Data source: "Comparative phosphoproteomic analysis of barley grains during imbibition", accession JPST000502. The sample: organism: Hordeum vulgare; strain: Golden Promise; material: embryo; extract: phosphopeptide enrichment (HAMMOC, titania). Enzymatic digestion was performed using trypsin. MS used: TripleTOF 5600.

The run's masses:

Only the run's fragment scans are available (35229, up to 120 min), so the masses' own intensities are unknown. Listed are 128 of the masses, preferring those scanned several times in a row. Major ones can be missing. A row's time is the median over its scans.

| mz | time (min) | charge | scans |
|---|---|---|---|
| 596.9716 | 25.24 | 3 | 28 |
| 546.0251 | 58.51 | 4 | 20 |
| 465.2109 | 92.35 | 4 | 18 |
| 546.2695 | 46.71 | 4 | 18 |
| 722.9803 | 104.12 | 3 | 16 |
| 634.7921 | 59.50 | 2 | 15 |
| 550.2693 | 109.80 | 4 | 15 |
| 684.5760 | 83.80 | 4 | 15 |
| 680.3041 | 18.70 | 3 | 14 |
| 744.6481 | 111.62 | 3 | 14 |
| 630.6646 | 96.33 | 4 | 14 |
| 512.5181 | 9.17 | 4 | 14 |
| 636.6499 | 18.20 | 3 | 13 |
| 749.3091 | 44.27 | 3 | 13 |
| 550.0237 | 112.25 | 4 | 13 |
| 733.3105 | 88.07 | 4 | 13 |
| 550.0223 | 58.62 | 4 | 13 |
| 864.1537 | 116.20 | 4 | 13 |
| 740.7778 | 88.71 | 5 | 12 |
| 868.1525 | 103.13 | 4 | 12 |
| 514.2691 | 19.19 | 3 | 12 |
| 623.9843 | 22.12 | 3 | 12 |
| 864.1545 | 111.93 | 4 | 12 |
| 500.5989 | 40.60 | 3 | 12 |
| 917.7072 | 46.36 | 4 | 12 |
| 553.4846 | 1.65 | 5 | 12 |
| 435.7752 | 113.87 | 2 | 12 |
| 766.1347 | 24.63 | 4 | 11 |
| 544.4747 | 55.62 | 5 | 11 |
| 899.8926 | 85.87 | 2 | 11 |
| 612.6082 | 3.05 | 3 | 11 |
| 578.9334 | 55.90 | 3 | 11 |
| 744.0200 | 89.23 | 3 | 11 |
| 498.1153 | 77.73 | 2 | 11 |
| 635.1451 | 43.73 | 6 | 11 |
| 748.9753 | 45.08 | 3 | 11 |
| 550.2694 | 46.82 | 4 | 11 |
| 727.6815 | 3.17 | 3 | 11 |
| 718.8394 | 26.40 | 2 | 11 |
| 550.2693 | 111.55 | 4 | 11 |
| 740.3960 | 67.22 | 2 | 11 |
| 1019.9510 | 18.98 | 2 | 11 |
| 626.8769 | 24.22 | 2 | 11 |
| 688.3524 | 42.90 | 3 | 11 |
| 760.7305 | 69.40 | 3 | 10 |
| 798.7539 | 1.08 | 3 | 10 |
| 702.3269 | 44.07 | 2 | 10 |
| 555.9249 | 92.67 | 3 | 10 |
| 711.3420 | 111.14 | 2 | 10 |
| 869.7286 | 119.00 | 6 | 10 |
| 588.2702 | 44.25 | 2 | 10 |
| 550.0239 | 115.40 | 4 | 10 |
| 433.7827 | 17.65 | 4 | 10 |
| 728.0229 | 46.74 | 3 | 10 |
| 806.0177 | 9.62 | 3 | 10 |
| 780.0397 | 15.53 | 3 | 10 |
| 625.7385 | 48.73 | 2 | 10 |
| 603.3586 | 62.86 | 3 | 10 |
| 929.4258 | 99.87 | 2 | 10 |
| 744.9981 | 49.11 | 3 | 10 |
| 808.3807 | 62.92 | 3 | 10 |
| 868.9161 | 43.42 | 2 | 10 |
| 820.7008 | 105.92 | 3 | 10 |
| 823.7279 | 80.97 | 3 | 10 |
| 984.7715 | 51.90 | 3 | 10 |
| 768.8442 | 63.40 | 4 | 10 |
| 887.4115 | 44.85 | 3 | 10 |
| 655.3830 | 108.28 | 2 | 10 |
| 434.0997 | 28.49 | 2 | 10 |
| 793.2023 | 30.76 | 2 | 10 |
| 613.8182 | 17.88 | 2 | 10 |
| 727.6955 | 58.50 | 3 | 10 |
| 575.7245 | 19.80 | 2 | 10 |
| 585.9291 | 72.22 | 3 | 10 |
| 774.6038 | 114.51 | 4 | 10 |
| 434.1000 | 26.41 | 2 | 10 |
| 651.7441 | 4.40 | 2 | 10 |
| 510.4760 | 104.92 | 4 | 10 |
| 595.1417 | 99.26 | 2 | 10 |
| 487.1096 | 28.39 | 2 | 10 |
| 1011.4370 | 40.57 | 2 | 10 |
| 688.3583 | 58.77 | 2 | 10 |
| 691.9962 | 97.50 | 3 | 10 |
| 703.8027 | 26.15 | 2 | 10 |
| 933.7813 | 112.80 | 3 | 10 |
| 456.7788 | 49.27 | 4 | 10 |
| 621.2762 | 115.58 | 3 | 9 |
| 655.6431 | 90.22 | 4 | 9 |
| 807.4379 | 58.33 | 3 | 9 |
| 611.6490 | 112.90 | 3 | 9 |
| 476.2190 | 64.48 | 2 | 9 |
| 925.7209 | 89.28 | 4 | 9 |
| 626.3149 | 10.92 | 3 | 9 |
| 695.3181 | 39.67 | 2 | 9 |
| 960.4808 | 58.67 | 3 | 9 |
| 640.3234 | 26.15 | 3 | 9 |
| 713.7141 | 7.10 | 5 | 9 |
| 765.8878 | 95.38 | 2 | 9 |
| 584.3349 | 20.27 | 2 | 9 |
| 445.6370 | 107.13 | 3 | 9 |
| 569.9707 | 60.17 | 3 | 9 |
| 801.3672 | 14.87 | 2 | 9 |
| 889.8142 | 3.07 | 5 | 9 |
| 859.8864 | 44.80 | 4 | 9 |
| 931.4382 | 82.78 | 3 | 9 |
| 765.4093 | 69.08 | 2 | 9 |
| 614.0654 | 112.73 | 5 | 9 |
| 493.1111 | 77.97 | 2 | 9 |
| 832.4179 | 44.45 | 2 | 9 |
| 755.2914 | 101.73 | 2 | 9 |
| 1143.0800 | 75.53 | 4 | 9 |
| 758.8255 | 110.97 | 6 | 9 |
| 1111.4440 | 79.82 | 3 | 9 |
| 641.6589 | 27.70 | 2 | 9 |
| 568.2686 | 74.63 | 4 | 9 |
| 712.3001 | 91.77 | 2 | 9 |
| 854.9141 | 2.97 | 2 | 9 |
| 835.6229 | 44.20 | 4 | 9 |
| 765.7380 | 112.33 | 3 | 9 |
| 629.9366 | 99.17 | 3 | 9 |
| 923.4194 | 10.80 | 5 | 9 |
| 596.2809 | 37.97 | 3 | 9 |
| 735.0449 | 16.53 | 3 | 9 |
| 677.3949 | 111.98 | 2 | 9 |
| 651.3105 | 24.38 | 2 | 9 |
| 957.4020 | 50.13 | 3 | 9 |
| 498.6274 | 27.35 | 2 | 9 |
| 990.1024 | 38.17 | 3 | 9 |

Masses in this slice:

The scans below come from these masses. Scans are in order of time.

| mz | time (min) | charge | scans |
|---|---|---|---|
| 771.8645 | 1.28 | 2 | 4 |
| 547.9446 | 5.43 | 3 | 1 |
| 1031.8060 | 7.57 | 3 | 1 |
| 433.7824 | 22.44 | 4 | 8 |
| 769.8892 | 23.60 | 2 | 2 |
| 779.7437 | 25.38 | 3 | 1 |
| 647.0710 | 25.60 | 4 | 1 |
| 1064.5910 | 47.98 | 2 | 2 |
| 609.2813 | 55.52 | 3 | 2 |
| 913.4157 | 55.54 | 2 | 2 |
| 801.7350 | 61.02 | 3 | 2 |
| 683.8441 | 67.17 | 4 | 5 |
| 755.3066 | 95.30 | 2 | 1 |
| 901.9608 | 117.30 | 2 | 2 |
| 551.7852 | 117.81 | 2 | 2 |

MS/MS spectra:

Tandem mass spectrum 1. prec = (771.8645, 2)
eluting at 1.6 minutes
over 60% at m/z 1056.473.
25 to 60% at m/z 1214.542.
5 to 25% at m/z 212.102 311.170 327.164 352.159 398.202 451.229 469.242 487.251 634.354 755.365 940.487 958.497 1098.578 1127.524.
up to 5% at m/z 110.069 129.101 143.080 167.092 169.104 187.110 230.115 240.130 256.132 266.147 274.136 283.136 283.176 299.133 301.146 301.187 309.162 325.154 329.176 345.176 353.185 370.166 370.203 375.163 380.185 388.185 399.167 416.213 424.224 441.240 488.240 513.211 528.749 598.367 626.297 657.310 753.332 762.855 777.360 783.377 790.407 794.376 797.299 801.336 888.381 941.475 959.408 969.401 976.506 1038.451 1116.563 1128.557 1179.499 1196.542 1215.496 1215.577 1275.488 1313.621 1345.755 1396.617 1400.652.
Peak assignments:
| m/z | ion |
|---|---|
| 634.354 | y5 |
| 888.381 | y7 |
| 959.408 | y8 |
| 1056.473 | y9 |
| 528.749 | y9++ |
| 1127.524 | y10 |
| 1214.542 | y11 |
| 1313.621 | y12 |
| 657.310 | y12++ |
| 1400.652 | y13 |
| 143.080 | b2 |
| 230.115 | b3 |
| 329.176 | b4 |
| 416.213 | b5 |
| 487.251 | b6 |
| 1396.617 | b14 |
| 129.101 | y1-H2O |
| 790.407 | y7-H3PO4 |
| 958.497 | y9-H3PO4 |
| 1038.451 | y9-H2O |
| 1116.563 | y11-H3PO4 |
| 1196.542 | y11-H2O |
| 212.102 | b3-H2O |
| 311.170 | b4-H2O |
| 398.202 | b5-H2O |
| 469.242 | b6-H2O |
| 301.187 | a4 |
| 762.855 | parent-H2O++ |
| 327.164 | int SAPA |
| 345.176 | int ASVS |
| 375.163 | int PYN |
Peptide: AASVSAPASS[Phospho]PYNLK
Assignment confidence: leaning
Not ruled out: AASVSAPAS[Phospho]SPYNLK [doubtful]

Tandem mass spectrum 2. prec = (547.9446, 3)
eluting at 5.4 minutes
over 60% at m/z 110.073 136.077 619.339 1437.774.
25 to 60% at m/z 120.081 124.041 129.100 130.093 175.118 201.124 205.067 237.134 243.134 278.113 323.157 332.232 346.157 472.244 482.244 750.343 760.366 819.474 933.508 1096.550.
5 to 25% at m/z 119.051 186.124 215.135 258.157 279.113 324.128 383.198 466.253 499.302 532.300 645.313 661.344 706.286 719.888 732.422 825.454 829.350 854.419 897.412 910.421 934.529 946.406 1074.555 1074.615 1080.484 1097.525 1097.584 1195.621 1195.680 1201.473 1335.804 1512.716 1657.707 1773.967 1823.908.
Peak assignments:
| m/z | ion |
|---|---|
| 332.232 | y3 |
| 532.300 | y5 |
| 619.339 | y6 |
| 732.422 | y7 |
| 933.508 | y9 |
| 1096.550 | y10 |
| 1195.621 | y11 |
| 1437.774 | y13 |
| 205.067 | b2 |
| 129.100 | y1-H2O |
| 136.077 | Imm-Y |
Peptide: GM[Oxidation]LEVYNSLSAEGKK
Assignment confidence: confident

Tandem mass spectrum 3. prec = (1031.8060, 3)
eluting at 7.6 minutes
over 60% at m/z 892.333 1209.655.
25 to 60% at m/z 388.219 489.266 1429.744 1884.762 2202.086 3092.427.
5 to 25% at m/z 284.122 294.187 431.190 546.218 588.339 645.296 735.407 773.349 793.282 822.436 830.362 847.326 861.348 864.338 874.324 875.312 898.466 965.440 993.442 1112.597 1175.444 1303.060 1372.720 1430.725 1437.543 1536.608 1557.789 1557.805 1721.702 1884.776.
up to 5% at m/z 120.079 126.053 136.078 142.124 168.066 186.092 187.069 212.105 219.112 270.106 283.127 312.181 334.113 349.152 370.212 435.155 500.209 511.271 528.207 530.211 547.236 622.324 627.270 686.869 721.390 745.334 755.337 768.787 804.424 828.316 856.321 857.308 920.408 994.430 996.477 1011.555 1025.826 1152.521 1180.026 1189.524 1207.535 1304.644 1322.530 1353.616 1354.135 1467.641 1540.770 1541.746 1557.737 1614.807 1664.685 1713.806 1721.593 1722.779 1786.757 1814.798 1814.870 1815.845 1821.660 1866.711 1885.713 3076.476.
Peak assignments:
| m/z | ion |
|---|---|
| 388.219 | y4 |
| 489.266 | y5 |
| 588.339 | y6 |
| 735.407 | y7 |
| 898.466 | y8 |
| 1011.555 | y9 |
| 1112.597 | y10 |
| 1209.655 | y11 |
| 1372.720 | y12 |
| 686.869 | y12++ |
| 1429.744 | y13 |
| 1557.789 | y14 |
| 2202.086 | y20 |
| 435.155 | b4 |
| 793.282 | b7 |
| 892.333 | b8 |
| 1175.444 | b11 |
| 1322.530 | b12 |
| 1437.543 | b13 |
| 1536.608 | b14 |
| 1664.685 | b15 |
| 1721.702 | b16 |
| 1884.762 | b17 |
| 370.212 | y4-H2O |
| 1540.770 | y14-NH3 |
| 874.324 | b8-H2O |
| 875.312 | b8-NH3 |
| 864.338 | a8 |
| 349.152 | int QGY |
| 546.218 | int PGEFD |
| 622.324 | int PTLYF |
| 721.390 | int PTLYFV |
| 120.079 | Imm-F |
| 136.078 | Imm-Y |
Peptide: M[Oxidation]DATENDVPGEFDVQGYPTLYFVTPSGK
Assignment confidence: confident

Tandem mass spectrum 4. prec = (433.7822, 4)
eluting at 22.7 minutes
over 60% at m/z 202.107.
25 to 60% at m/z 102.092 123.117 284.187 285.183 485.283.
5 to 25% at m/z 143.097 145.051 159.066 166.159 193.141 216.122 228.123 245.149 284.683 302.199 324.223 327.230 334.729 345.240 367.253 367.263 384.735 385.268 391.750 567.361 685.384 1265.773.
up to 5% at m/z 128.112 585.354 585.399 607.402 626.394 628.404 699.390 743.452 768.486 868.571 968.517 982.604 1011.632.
Peak assignments: none made
Peptide: none found

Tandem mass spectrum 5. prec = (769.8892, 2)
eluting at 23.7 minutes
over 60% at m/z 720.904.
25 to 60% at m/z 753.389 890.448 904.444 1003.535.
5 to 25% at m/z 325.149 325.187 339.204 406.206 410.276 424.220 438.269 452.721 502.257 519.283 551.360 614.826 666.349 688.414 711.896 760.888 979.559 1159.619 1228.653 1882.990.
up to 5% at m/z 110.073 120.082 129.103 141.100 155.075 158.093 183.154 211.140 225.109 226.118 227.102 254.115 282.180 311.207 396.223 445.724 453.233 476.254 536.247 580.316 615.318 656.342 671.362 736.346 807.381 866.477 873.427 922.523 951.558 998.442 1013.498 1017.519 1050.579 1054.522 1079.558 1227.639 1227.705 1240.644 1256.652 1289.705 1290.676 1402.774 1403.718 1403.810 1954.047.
Peak assignments:
| m/z | ion |
|---|---|
| 406.206 | y4 |
| 519.283 | y5 |
| 666.349 | y6 |
| 753.389 | y7 |
| 890.448 | y8 |
| 445.724 | y8++ |
| 1003.535 | y9 |
| 1159.619 | y11 |
| 580.316 | y11++ |
| 536.247 | b5 |
| 873.427 | b8 |
| 158.093 | y1-NH3 |
| 502.257 | y5-NH3 |
| 1228.653 | y12-H3PO4 |
| 614.826 | y12-H3PO4++ |
| 671.362 | y13-H3PO4++ |
| 282.180 | b3-H3PO4 |
| 339.204 | b4-H3PO4 |
| 438.269 | b5-H3PO4 |
| 551.360 | b6-H3PO4 |
| 688.414 | b7-H3PO4 |
| 922.523 | b9-H3PO4 |
| 720.904 | parent-H3PO4++ |
| 760.888 | parent-H2O++ |
| 110.073 | Imm-H |
| 120.082 | Imm-F |
Peptide: VLS[Phospho]GVLHSFLSSGR
Assignment confidence: confident

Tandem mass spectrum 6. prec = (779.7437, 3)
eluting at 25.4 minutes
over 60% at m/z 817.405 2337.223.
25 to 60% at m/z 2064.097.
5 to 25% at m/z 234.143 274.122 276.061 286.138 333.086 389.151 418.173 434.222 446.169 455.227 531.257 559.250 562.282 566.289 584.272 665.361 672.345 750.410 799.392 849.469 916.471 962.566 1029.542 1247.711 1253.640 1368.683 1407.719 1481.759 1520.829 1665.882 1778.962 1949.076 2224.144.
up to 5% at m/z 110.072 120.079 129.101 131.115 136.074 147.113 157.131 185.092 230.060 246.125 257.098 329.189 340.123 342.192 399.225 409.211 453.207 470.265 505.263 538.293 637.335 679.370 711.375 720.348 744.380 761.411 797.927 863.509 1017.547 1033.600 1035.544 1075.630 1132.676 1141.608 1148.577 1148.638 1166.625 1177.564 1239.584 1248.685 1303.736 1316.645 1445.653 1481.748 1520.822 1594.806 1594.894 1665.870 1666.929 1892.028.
Peak assignments:
| m/z | ion |
|---|---|
| 147.113 | y1 |
| 234.143 | y2 |
| 434.222 | y4 |
| 505.263 | y5 |
| 562.282 | y6 |
| 720.348 | y8 |
| 817.405 | y9 |
| 409.211 | y9++ |
| 916.471 | y10 |
| 1029.542 | y11 |
| 1166.625 | y12 |
| 1253.640 | y13 |
| 1368.683 | y14 |
| 1481.759 | y15 |
| 797.927 | y16++ |
| 1665.882 | y17 |
| 1778.962 | y18 |
| 1892.028 | y19 |
| 1949.076 | y20 |
| 2064.097 | y21 |
| 2224.144 | y22 |
| 274.122 | b2 |
| 389.151 | b3 |
| 446.169 | b4 |
| 559.250 | b5 |
| 672.345 | b6 |
| 711.375 | b13++ |
| 1520.822 | b14 |
| 129.101 | y1-H2O |
| 799.392 | y9-H2O |
| 246.125 | a2 |
| 418.173 | a4 |
| 531.257 | a5 |
| 2337.223 | parent |
| 185.092 | int PS |
| 286.138 | int DGI |
| 333.086 | int C[Carbamidomethyl]DG |
| 340.123 | int DSH |
| 399.225 | int DGIL |
| 453.207 | int LDSH |
| 455.227 | int PSAGAA |
| 110.072 | Imm-H |
Peptide: IC[Carbamidomethyl]DGILALLDSHLVPSAGAAESK
Assignment confidence: confident

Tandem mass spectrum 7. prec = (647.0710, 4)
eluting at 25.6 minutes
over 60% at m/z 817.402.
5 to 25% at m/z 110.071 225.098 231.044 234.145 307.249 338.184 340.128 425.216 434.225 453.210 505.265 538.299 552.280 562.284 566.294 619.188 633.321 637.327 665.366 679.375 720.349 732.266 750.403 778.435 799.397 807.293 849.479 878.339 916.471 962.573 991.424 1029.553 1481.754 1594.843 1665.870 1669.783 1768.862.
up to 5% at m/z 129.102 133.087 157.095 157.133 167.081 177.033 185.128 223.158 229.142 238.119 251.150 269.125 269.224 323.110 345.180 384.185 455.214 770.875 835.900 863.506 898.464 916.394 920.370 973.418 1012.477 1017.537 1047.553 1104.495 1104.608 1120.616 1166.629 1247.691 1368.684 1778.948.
Against scan 6, the neutral mass is about 248.05 Da heavier. The peaks in common include scan 6's y9, y10, y11, y12, y14, y15, y17 and y18. Moved by the same mass: that scan's b5 to 807.293, b6 to 920.370, b14 to 1768.862.
Peak assignments:
| m/z | ion |
|---|---|
| 234.145 | y2 |
| 434.225 | y4 |
| 505.265 | y5 |
| 562.284 | y6 |
| 633.321 | y7 |
| 720.349 | y8 |
| 817.402 | y9 |
| 916.471 | y10 |
| 1029.553 | y11 |
| 1166.629 | y12 |
| 1368.684 | y14 |
| 1481.754 | y15 |
| 1594.843 | y16 |
| 1665.870 | y17 |
| 1778.948 | y18 |
| 807.293 | b5 |
| 920.370 | b6 |
| 991.424 | b7 |
| 1104.495 | b8 |
| 1669.783 | b13 |
| 1768.862 | b14 |
| 1012.477 | b17++ |
| 129.102 | y1-H2O |
| 345.180 | y3-H2O |
| 799.397 | y9-H2O |
| 898.464 | y10-H2O |
| 619.188 | b3-H2O |
| 973.418 | b7-H2O |
| 157.133 | int LA-CO |
| 185.128 | int LA |
| 225.098 | int SH |
| 251.150 | int HL |
| 338.184 | int SHL |
| 384.185 | int PSAGA |
| 453.210 | int LDSH |
| 110.071 | Imm-H |
Peptide: IC[Glutathione]DGILALLDSHLVPSAGAAESK
Assignment confidence: fairly confident

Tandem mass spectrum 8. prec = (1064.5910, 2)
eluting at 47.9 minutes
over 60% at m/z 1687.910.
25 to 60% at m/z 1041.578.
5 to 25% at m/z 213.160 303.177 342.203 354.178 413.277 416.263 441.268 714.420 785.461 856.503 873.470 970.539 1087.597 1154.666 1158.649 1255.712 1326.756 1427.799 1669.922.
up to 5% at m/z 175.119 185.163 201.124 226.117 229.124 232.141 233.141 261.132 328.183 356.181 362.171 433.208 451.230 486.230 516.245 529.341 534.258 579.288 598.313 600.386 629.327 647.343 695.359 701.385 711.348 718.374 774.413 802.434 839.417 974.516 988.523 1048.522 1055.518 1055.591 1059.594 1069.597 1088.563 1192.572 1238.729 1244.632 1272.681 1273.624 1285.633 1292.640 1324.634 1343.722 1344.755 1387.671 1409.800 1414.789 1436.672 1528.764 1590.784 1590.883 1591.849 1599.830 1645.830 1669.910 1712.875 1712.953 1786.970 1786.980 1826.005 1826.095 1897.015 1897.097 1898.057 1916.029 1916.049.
Peak assignments:
| m/z | ion |
|---|---|
| 175.119 | y1 |
| 232.141 | y2 |
| 303.177 | y3 |
| 416.263 | y4 |
| 529.341 | y5 |
| 600.386 | y6 |
| 714.420 | y7 |
| 785.461 | y8 |
| 856.503 | y9 |
| 970.539 | y10 |
| 1041.578 | y11 |
| 1154.666 | y12 |
| 1255.712 | y13 |
| 1326.756 | y14 |
| 1427.799 | y15 |
| 1590.883 | y16 |
| 1687.910 | y17 |
| 1786.980 | y18 |
| 1916.029 | y19 |
| 213.160 | b2 |
| 342.203 | b3 |
| 441.268 | b4 |
| 701.385 | b6 |
| 802.434 | b7 |
| 873.470 | b8 |
| 974.516 | b9 |
| 1087.597 | b10 |
| 1158.649 | b11 |
| 1272.681 | b12 |
| 1343.722 | b13 |
| 1599.830 | b16 |
| 1826.005 | b18 |
| 1897.015 | b19 |
| 1409.800 | y15-H2O |
| 1669.910 | y17-H2O |
| 1069.597 | b10-H2O |
| 185.163 | a2 |
| 413.277 | a4 |
| 1055.591 | parent-H2O++ |
| 362.171 | int PYT |
| 433.208 | int PYTA |
| 534.258 | int PYTAT |
| 647.343 | int PYTATL |
Peptide: LVEVPYTATLANAANALLAGR
Assignment confidence: confident

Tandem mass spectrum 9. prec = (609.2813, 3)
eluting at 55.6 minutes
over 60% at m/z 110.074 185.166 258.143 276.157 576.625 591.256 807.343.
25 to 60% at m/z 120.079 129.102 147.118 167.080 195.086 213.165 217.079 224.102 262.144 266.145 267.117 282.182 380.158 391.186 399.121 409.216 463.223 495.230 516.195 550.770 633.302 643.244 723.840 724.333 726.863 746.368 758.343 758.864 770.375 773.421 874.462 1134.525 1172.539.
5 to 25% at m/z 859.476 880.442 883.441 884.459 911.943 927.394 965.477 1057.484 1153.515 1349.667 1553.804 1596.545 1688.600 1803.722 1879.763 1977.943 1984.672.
Peak assignments:
| m/z | ion |
|---|---|
| 276.157 | y2 |
| 391.186 | y3 |
| 633.302 | y5 |
| 770.375 | y6 |
| 883.441 | y7 |
| 723.840 | y12++ |
| 807.343 | y13++ |
| 380.158 | b3 |
| 129.102 | y1-H2O |
| 258.143 | y2-H2O |
| 758.343 | y13-H3PO4++ |
| 282.182 | b3-H3PO4 |
| 726.863 | b13-H3PO4++ |
| 185.166 | a2 |
| 576.625 | parent-H3PO4+++ |
| 110.074 | Imm-H |
Peptide: VLS[Phospho]PSESYIHELDEK
Assignment confidence: confident

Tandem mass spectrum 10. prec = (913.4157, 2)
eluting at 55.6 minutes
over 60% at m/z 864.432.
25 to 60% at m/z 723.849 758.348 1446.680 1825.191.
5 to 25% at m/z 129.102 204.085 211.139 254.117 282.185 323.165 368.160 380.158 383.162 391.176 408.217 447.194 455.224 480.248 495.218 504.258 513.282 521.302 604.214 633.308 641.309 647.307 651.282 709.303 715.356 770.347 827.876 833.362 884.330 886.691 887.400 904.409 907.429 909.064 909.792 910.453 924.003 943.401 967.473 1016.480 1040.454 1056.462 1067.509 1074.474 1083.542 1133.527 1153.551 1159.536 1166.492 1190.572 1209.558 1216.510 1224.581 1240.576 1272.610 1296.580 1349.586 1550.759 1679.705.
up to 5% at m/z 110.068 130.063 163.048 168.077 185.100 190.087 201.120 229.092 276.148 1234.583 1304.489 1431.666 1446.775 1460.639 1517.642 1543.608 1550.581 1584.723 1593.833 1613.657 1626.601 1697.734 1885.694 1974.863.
The same neutral mass as scan 9, in a different charge state and at about the same time. Shared peaks include scan 9's b3, y3, y5 and y12++.
Peak assignments:
| m/z | ion |
|---|---|
| 391.176 | y3 |
| 504.258 | y4 |
| 633.308 | y5 |
| 1133.527 | y9 |
| 1446.680 | y12 |
| 723.849 | y12++ |
| 1613.657 | y13 |
| 380.158 | b3 |
| 1056.462 | b9 |
| 1679.705 | b14 |
| 129.102 | y1-H2O |
| 758.348 | y13-H3PO4++ |
| 282.185 | b3-H3PO4 |
| 1224.581 | b11-H3PO4 |
| 864.432 | parent-H3PO4++ |
| 904.409 | parent-H2O++ |
| 495.218 | int HELD |
| 110.068 | Imm-H |
Peptide: VLS[Phospho]PSESYIHELDEK
Assignment confidence: confident

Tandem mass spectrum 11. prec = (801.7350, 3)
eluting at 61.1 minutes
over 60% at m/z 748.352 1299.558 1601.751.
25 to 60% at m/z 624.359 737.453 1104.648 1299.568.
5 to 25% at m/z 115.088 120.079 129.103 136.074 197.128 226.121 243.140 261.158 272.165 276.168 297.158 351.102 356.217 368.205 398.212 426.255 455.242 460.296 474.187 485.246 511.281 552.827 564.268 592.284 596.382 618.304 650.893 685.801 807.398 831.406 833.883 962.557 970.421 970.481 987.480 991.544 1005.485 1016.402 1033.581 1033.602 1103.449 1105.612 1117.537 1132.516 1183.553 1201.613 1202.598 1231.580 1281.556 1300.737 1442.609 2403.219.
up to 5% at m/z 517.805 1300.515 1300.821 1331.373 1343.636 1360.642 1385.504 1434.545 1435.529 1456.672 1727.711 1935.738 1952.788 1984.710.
Peak assignments:
| m/z | ion |
|---|---|
| 276.168 | y2 |
| 564.268 | y6 |
| 748.352 | y8 |
| 1016.402 | y10 |
| 1103.449 | y11 |
| 1299.558 | y13 |
| 685.801 | y14++ |
| 833.883 | y17++ |
| 511.281 | b5 |
| 624.359 | b6 |
| 737.453 | b7 |
| 962.557 | b9 |
| 1033.602 | b10 |
| 1104.648 | b11 |
| 1300.737 | b13 |
| 831.406 | y9-H3PO4 |
| 1281.556 | y13-H2O |
| 1343.636 | y15-H3PO4 |
| 197.128 | int PV |
Peptide: LPTAQLLPQAAPVSST[Phospho]PSGSSGTR
Assignment confidence: fairly confident
Not ruled out: LPTAQLLPQAAPVSS[Phospho]TPSGSSGTR [doubtful]

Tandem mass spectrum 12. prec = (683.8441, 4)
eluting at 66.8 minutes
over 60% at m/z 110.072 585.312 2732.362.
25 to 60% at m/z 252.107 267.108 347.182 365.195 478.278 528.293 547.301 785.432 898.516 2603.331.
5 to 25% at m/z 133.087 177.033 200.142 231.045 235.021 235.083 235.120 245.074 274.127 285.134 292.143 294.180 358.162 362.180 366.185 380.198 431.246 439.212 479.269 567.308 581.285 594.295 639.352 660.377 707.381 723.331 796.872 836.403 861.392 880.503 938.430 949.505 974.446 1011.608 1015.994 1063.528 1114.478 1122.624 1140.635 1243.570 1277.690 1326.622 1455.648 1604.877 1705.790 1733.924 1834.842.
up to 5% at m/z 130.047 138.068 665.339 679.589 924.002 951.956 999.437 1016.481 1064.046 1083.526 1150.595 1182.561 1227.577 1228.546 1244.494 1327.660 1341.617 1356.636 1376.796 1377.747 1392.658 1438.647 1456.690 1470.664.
Peak assignments:
| m/z | ion |
|---|---|
| 294.180 | y2 |
| 431.246 | y3 |
| 528.293 | y4 |
| 585.312 | y5 |
| 785.432 | y7 |
| 898.516 | y8 |
| 1011.608 | y9 |
| 1140.635 | y10 |
| 1277.690 | y11 |
| 639.352 | y11++ |
| 1604.877 | y14 |
| 1733.924 | y15 |
| 924.002 | y16++ |
| 252.107 | b2 |
| 365.195 | b3 |
| 478.278 | b4 |
| 999.437 | b6 |
| 1455.648 | b10 |
| 796.872 | b11++ |
| 861.392 | b12++ |
| 1834.842 | b13 |
| 880.503 | y8-H2O |
| 1122.624 | y10-H2O |
| 235.083 | b2-NH3 |
| 347.182 | b3-H2O |
| 1438.647 | b10-NH3 |
| 1015.994 | b15-H2O++ |
| 1016.481 | b15-NH3++ |
| 679.589 | parent-NH3++++ |
| 2732.362 | parent |
| 235.120 | int PH |
| 267.108 | int HE |
| 285.134 | int HF |
| 358.162 | int IED |
| 439.212 | int GPHF |
| 110.072 | Imm-H |
Peptide: HNIIC[Glutathione]IEDLVHEILTVGPHFK
Assignment confidence: leaning

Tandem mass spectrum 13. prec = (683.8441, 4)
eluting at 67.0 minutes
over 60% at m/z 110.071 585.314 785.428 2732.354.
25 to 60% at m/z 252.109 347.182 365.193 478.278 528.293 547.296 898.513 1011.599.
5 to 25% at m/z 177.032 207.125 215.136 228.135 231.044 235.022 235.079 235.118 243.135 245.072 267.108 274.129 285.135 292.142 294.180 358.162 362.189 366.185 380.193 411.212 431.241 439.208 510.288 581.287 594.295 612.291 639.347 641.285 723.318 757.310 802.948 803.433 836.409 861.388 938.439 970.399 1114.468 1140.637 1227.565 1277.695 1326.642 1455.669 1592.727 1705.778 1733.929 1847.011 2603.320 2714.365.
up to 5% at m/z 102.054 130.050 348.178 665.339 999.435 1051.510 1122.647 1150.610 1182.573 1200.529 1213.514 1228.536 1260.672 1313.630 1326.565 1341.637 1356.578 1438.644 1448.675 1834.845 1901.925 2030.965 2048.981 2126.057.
Peak assignments:
| m/z | ion |
|---|---|
| 294.180 | y2 |
| 431.241 | y3 |
| 528.293 | y4 |
| 585.314 | y5 |
| 785.428 | y7 |
| 898.513 | y8 |
| 1011.599 | y9 |
| 1140.637 | y10 |
| 1277.695 | y11 |
| 639.347 | y11++ |
| 802.948 | y14++ |
| 1733.929 | y15 |
| 1847.011 | y16 |
| 252.109 | b2 |
| 365.193 | b3 |
| 478.278 | b4 |
| 999.435 | b6 |
| 1356.578 | b9 |
| 1455.669 | b10 |
| 1592.727 | b11 |
| 861.388 | b12++ |
| 1834.845 | b13 |
| 612.291 | b13+++ |
| 2048.981 | b15 |
| 1122.647 | y10-H2O |
| 1260.672 | y11-NH3 |
| 235.079 | b2-NH3 |
| 347.182 | b3-H2O |
| 1438.644 | b10-NH3 |
| 2030.965 | b15-H2O |
| 2732.354 | parent |
| 207.125 | int PH-CO |
| 228.135 | int NI |
| 235.118 | int PH |
| 243.135 | int IE |
| 267.108 | int HE |
| 285.135 | int HF |
| 292.142 | int GPH |
| 358.162 | int IED |
| 380.193 | int HEI |
| 439.208 | int GPHF |
| 102.054 | Imm-E |
| 110.071 | Imm-H |
Peptide: HNIIC[Glutathione]IEDLVHEILTVGPHFK
Assignment confidence: tentative

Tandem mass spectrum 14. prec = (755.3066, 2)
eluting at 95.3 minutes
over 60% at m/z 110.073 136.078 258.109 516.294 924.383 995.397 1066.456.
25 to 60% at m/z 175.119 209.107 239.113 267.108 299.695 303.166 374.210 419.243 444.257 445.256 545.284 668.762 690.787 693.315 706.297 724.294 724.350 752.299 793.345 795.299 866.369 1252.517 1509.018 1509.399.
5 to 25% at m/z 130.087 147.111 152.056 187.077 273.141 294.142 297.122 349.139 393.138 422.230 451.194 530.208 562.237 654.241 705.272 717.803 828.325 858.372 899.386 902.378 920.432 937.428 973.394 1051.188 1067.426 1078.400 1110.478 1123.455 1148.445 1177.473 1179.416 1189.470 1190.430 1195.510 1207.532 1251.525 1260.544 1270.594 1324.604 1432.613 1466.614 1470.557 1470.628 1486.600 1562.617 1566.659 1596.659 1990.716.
Peak assignments:
| m/z | ion |
|---|---|
| 175.119 | y1 |
| 374.210 | y4 |
| 445.256 | y5 |
| 516.294 | y6 |
| 924.383 | y7 |
| 995.397 | y8 |
| 1066.456 | y9 |
| 1195.510 | y10 |
| 1252.517 | y11 |
| 258.109 | b3 |
| 1177.473 | y10-H2O |
| 297.122 | b4-H2O |
Peptide: DAAGEAAC[Glutathione]AAAGAR
Assignment confidence: fairly confident

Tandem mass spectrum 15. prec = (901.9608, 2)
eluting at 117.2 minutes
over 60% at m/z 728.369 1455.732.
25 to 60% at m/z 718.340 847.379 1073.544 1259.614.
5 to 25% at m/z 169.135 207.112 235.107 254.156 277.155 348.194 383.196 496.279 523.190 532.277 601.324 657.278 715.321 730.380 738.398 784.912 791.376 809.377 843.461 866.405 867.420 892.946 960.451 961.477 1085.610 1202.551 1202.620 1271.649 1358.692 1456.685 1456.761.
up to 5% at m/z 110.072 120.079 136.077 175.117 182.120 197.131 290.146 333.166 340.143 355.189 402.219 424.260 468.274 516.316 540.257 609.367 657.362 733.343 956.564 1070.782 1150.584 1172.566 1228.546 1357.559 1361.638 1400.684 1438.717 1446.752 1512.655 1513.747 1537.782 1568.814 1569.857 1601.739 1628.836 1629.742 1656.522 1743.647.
Peak assignments:
| m/z | ion |
|---|---|
| 175.117 | y1 |
| 290.146 | y2 |
| 532.277 | y4 |
| 718.340 | y6 |
| 847.379 | y7 |
| 960.451 | y8 |
| 1073.544 | y9 |
| 1259.614 | y11 |
| 1358.692 | y12 |
| 1455.732 | y13 |
| 728.369 | y13++ |
| 1568.814 | y14 |
| 784.912 | y14++ |
| 235.107 | b2 |
| 348.194 | b3 |
| 601.324 | b6 |
| 730.380 | b7 |
| 843.461 | b8 |
| 956.564 | b9 |
| 1271.649 | b12 |
| 1400.684 | b13 |
| 1628.836 | b15 |
| 1438.717 | y13-NH3 |
| 207.112 | a2 |
| 892.946 | parent-H2O++ |
| 277.155 | int YL |
| 383.196 | int PVGE |
| 496.279 | int PVGEL |
| 136.077 | Imm-Y |
Peptide: AYLPVGELLEGEEIDR
Assignment confidence: confident

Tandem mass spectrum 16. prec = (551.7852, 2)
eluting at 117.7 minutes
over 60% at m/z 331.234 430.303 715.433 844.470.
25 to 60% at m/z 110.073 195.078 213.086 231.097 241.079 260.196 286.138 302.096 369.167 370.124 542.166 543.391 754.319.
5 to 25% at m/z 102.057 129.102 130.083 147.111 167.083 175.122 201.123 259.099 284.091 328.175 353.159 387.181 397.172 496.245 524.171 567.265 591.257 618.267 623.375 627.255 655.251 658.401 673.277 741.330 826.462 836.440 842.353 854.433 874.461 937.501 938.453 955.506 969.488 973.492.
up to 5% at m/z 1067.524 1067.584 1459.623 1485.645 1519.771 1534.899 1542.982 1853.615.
Peak assignments:
| m/z | ion |
|---|---|
| 147.111 | y1 |
| 260.196 | y2 |
| 331.234 | y3 |
| 430.303 | y4 |
| 543.391 | y5 |
| 658.401 | y6 |
| 715.433 | y7 |
| 844.470 | y8 |
| 673.277 | b6 |
| 129.102 | y1-H2O |
| 826.462 | y8-H2O |
| 955.506 | y9-H2O |
| 241.079 | b2-H2O |
| 370.124 | b3-H2O |
| 542.166 | b5-H2O |
| 655.251 | b6-H2O |
| 754.319 | b7-H2O |
| 938.453 | b9-H2O |
| 231.097 | a2 |
| 286.138 | int GDI |
| 302.096 | int EGD |
Peptide: EEEGDIVALK
Assignment confidence: confident

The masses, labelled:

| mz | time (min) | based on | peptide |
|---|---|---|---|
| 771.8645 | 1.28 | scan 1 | AASVSAPASS[Phospho]PYNLK (site uncertain) |
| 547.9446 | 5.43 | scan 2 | GM[Oxidation]LEVYNSLSAEGKK |
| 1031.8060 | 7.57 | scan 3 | M[Oxidation]DATENDVPGEFDVQGYPTLYFVTPSGK |
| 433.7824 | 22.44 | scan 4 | unknown |
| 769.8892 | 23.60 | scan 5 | VLS[Phospho]GVLHSFLSSGR |
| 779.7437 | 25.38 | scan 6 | IC[Carbamidomethyl]DGILALLDSHLVPSAGAAESK |
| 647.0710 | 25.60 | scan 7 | IC[Glutathione]DGILALLDSHLVPSAGAAESK |
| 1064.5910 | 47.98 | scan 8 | LVEVPYTATLANAANALLAGR |
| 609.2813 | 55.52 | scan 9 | VLS[Phospho]PSESYIHELDEK |
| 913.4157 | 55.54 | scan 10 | VLS[Phospho]PSESYIHELDEK |
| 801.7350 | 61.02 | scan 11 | LPTAQLLPQAAPVSST[Phospho]PSGSSGTR (site uncertain) |
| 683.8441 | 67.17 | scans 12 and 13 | HNIIC[Glutathione]IEDLVHEILTVGPHFK (uncertain) |
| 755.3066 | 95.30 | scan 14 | DAAGEAAC[Glutathione]AAAGAR |
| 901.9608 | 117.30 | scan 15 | AYLPVGELLEGEEIDR |
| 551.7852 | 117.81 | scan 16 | EEEGDIVALK |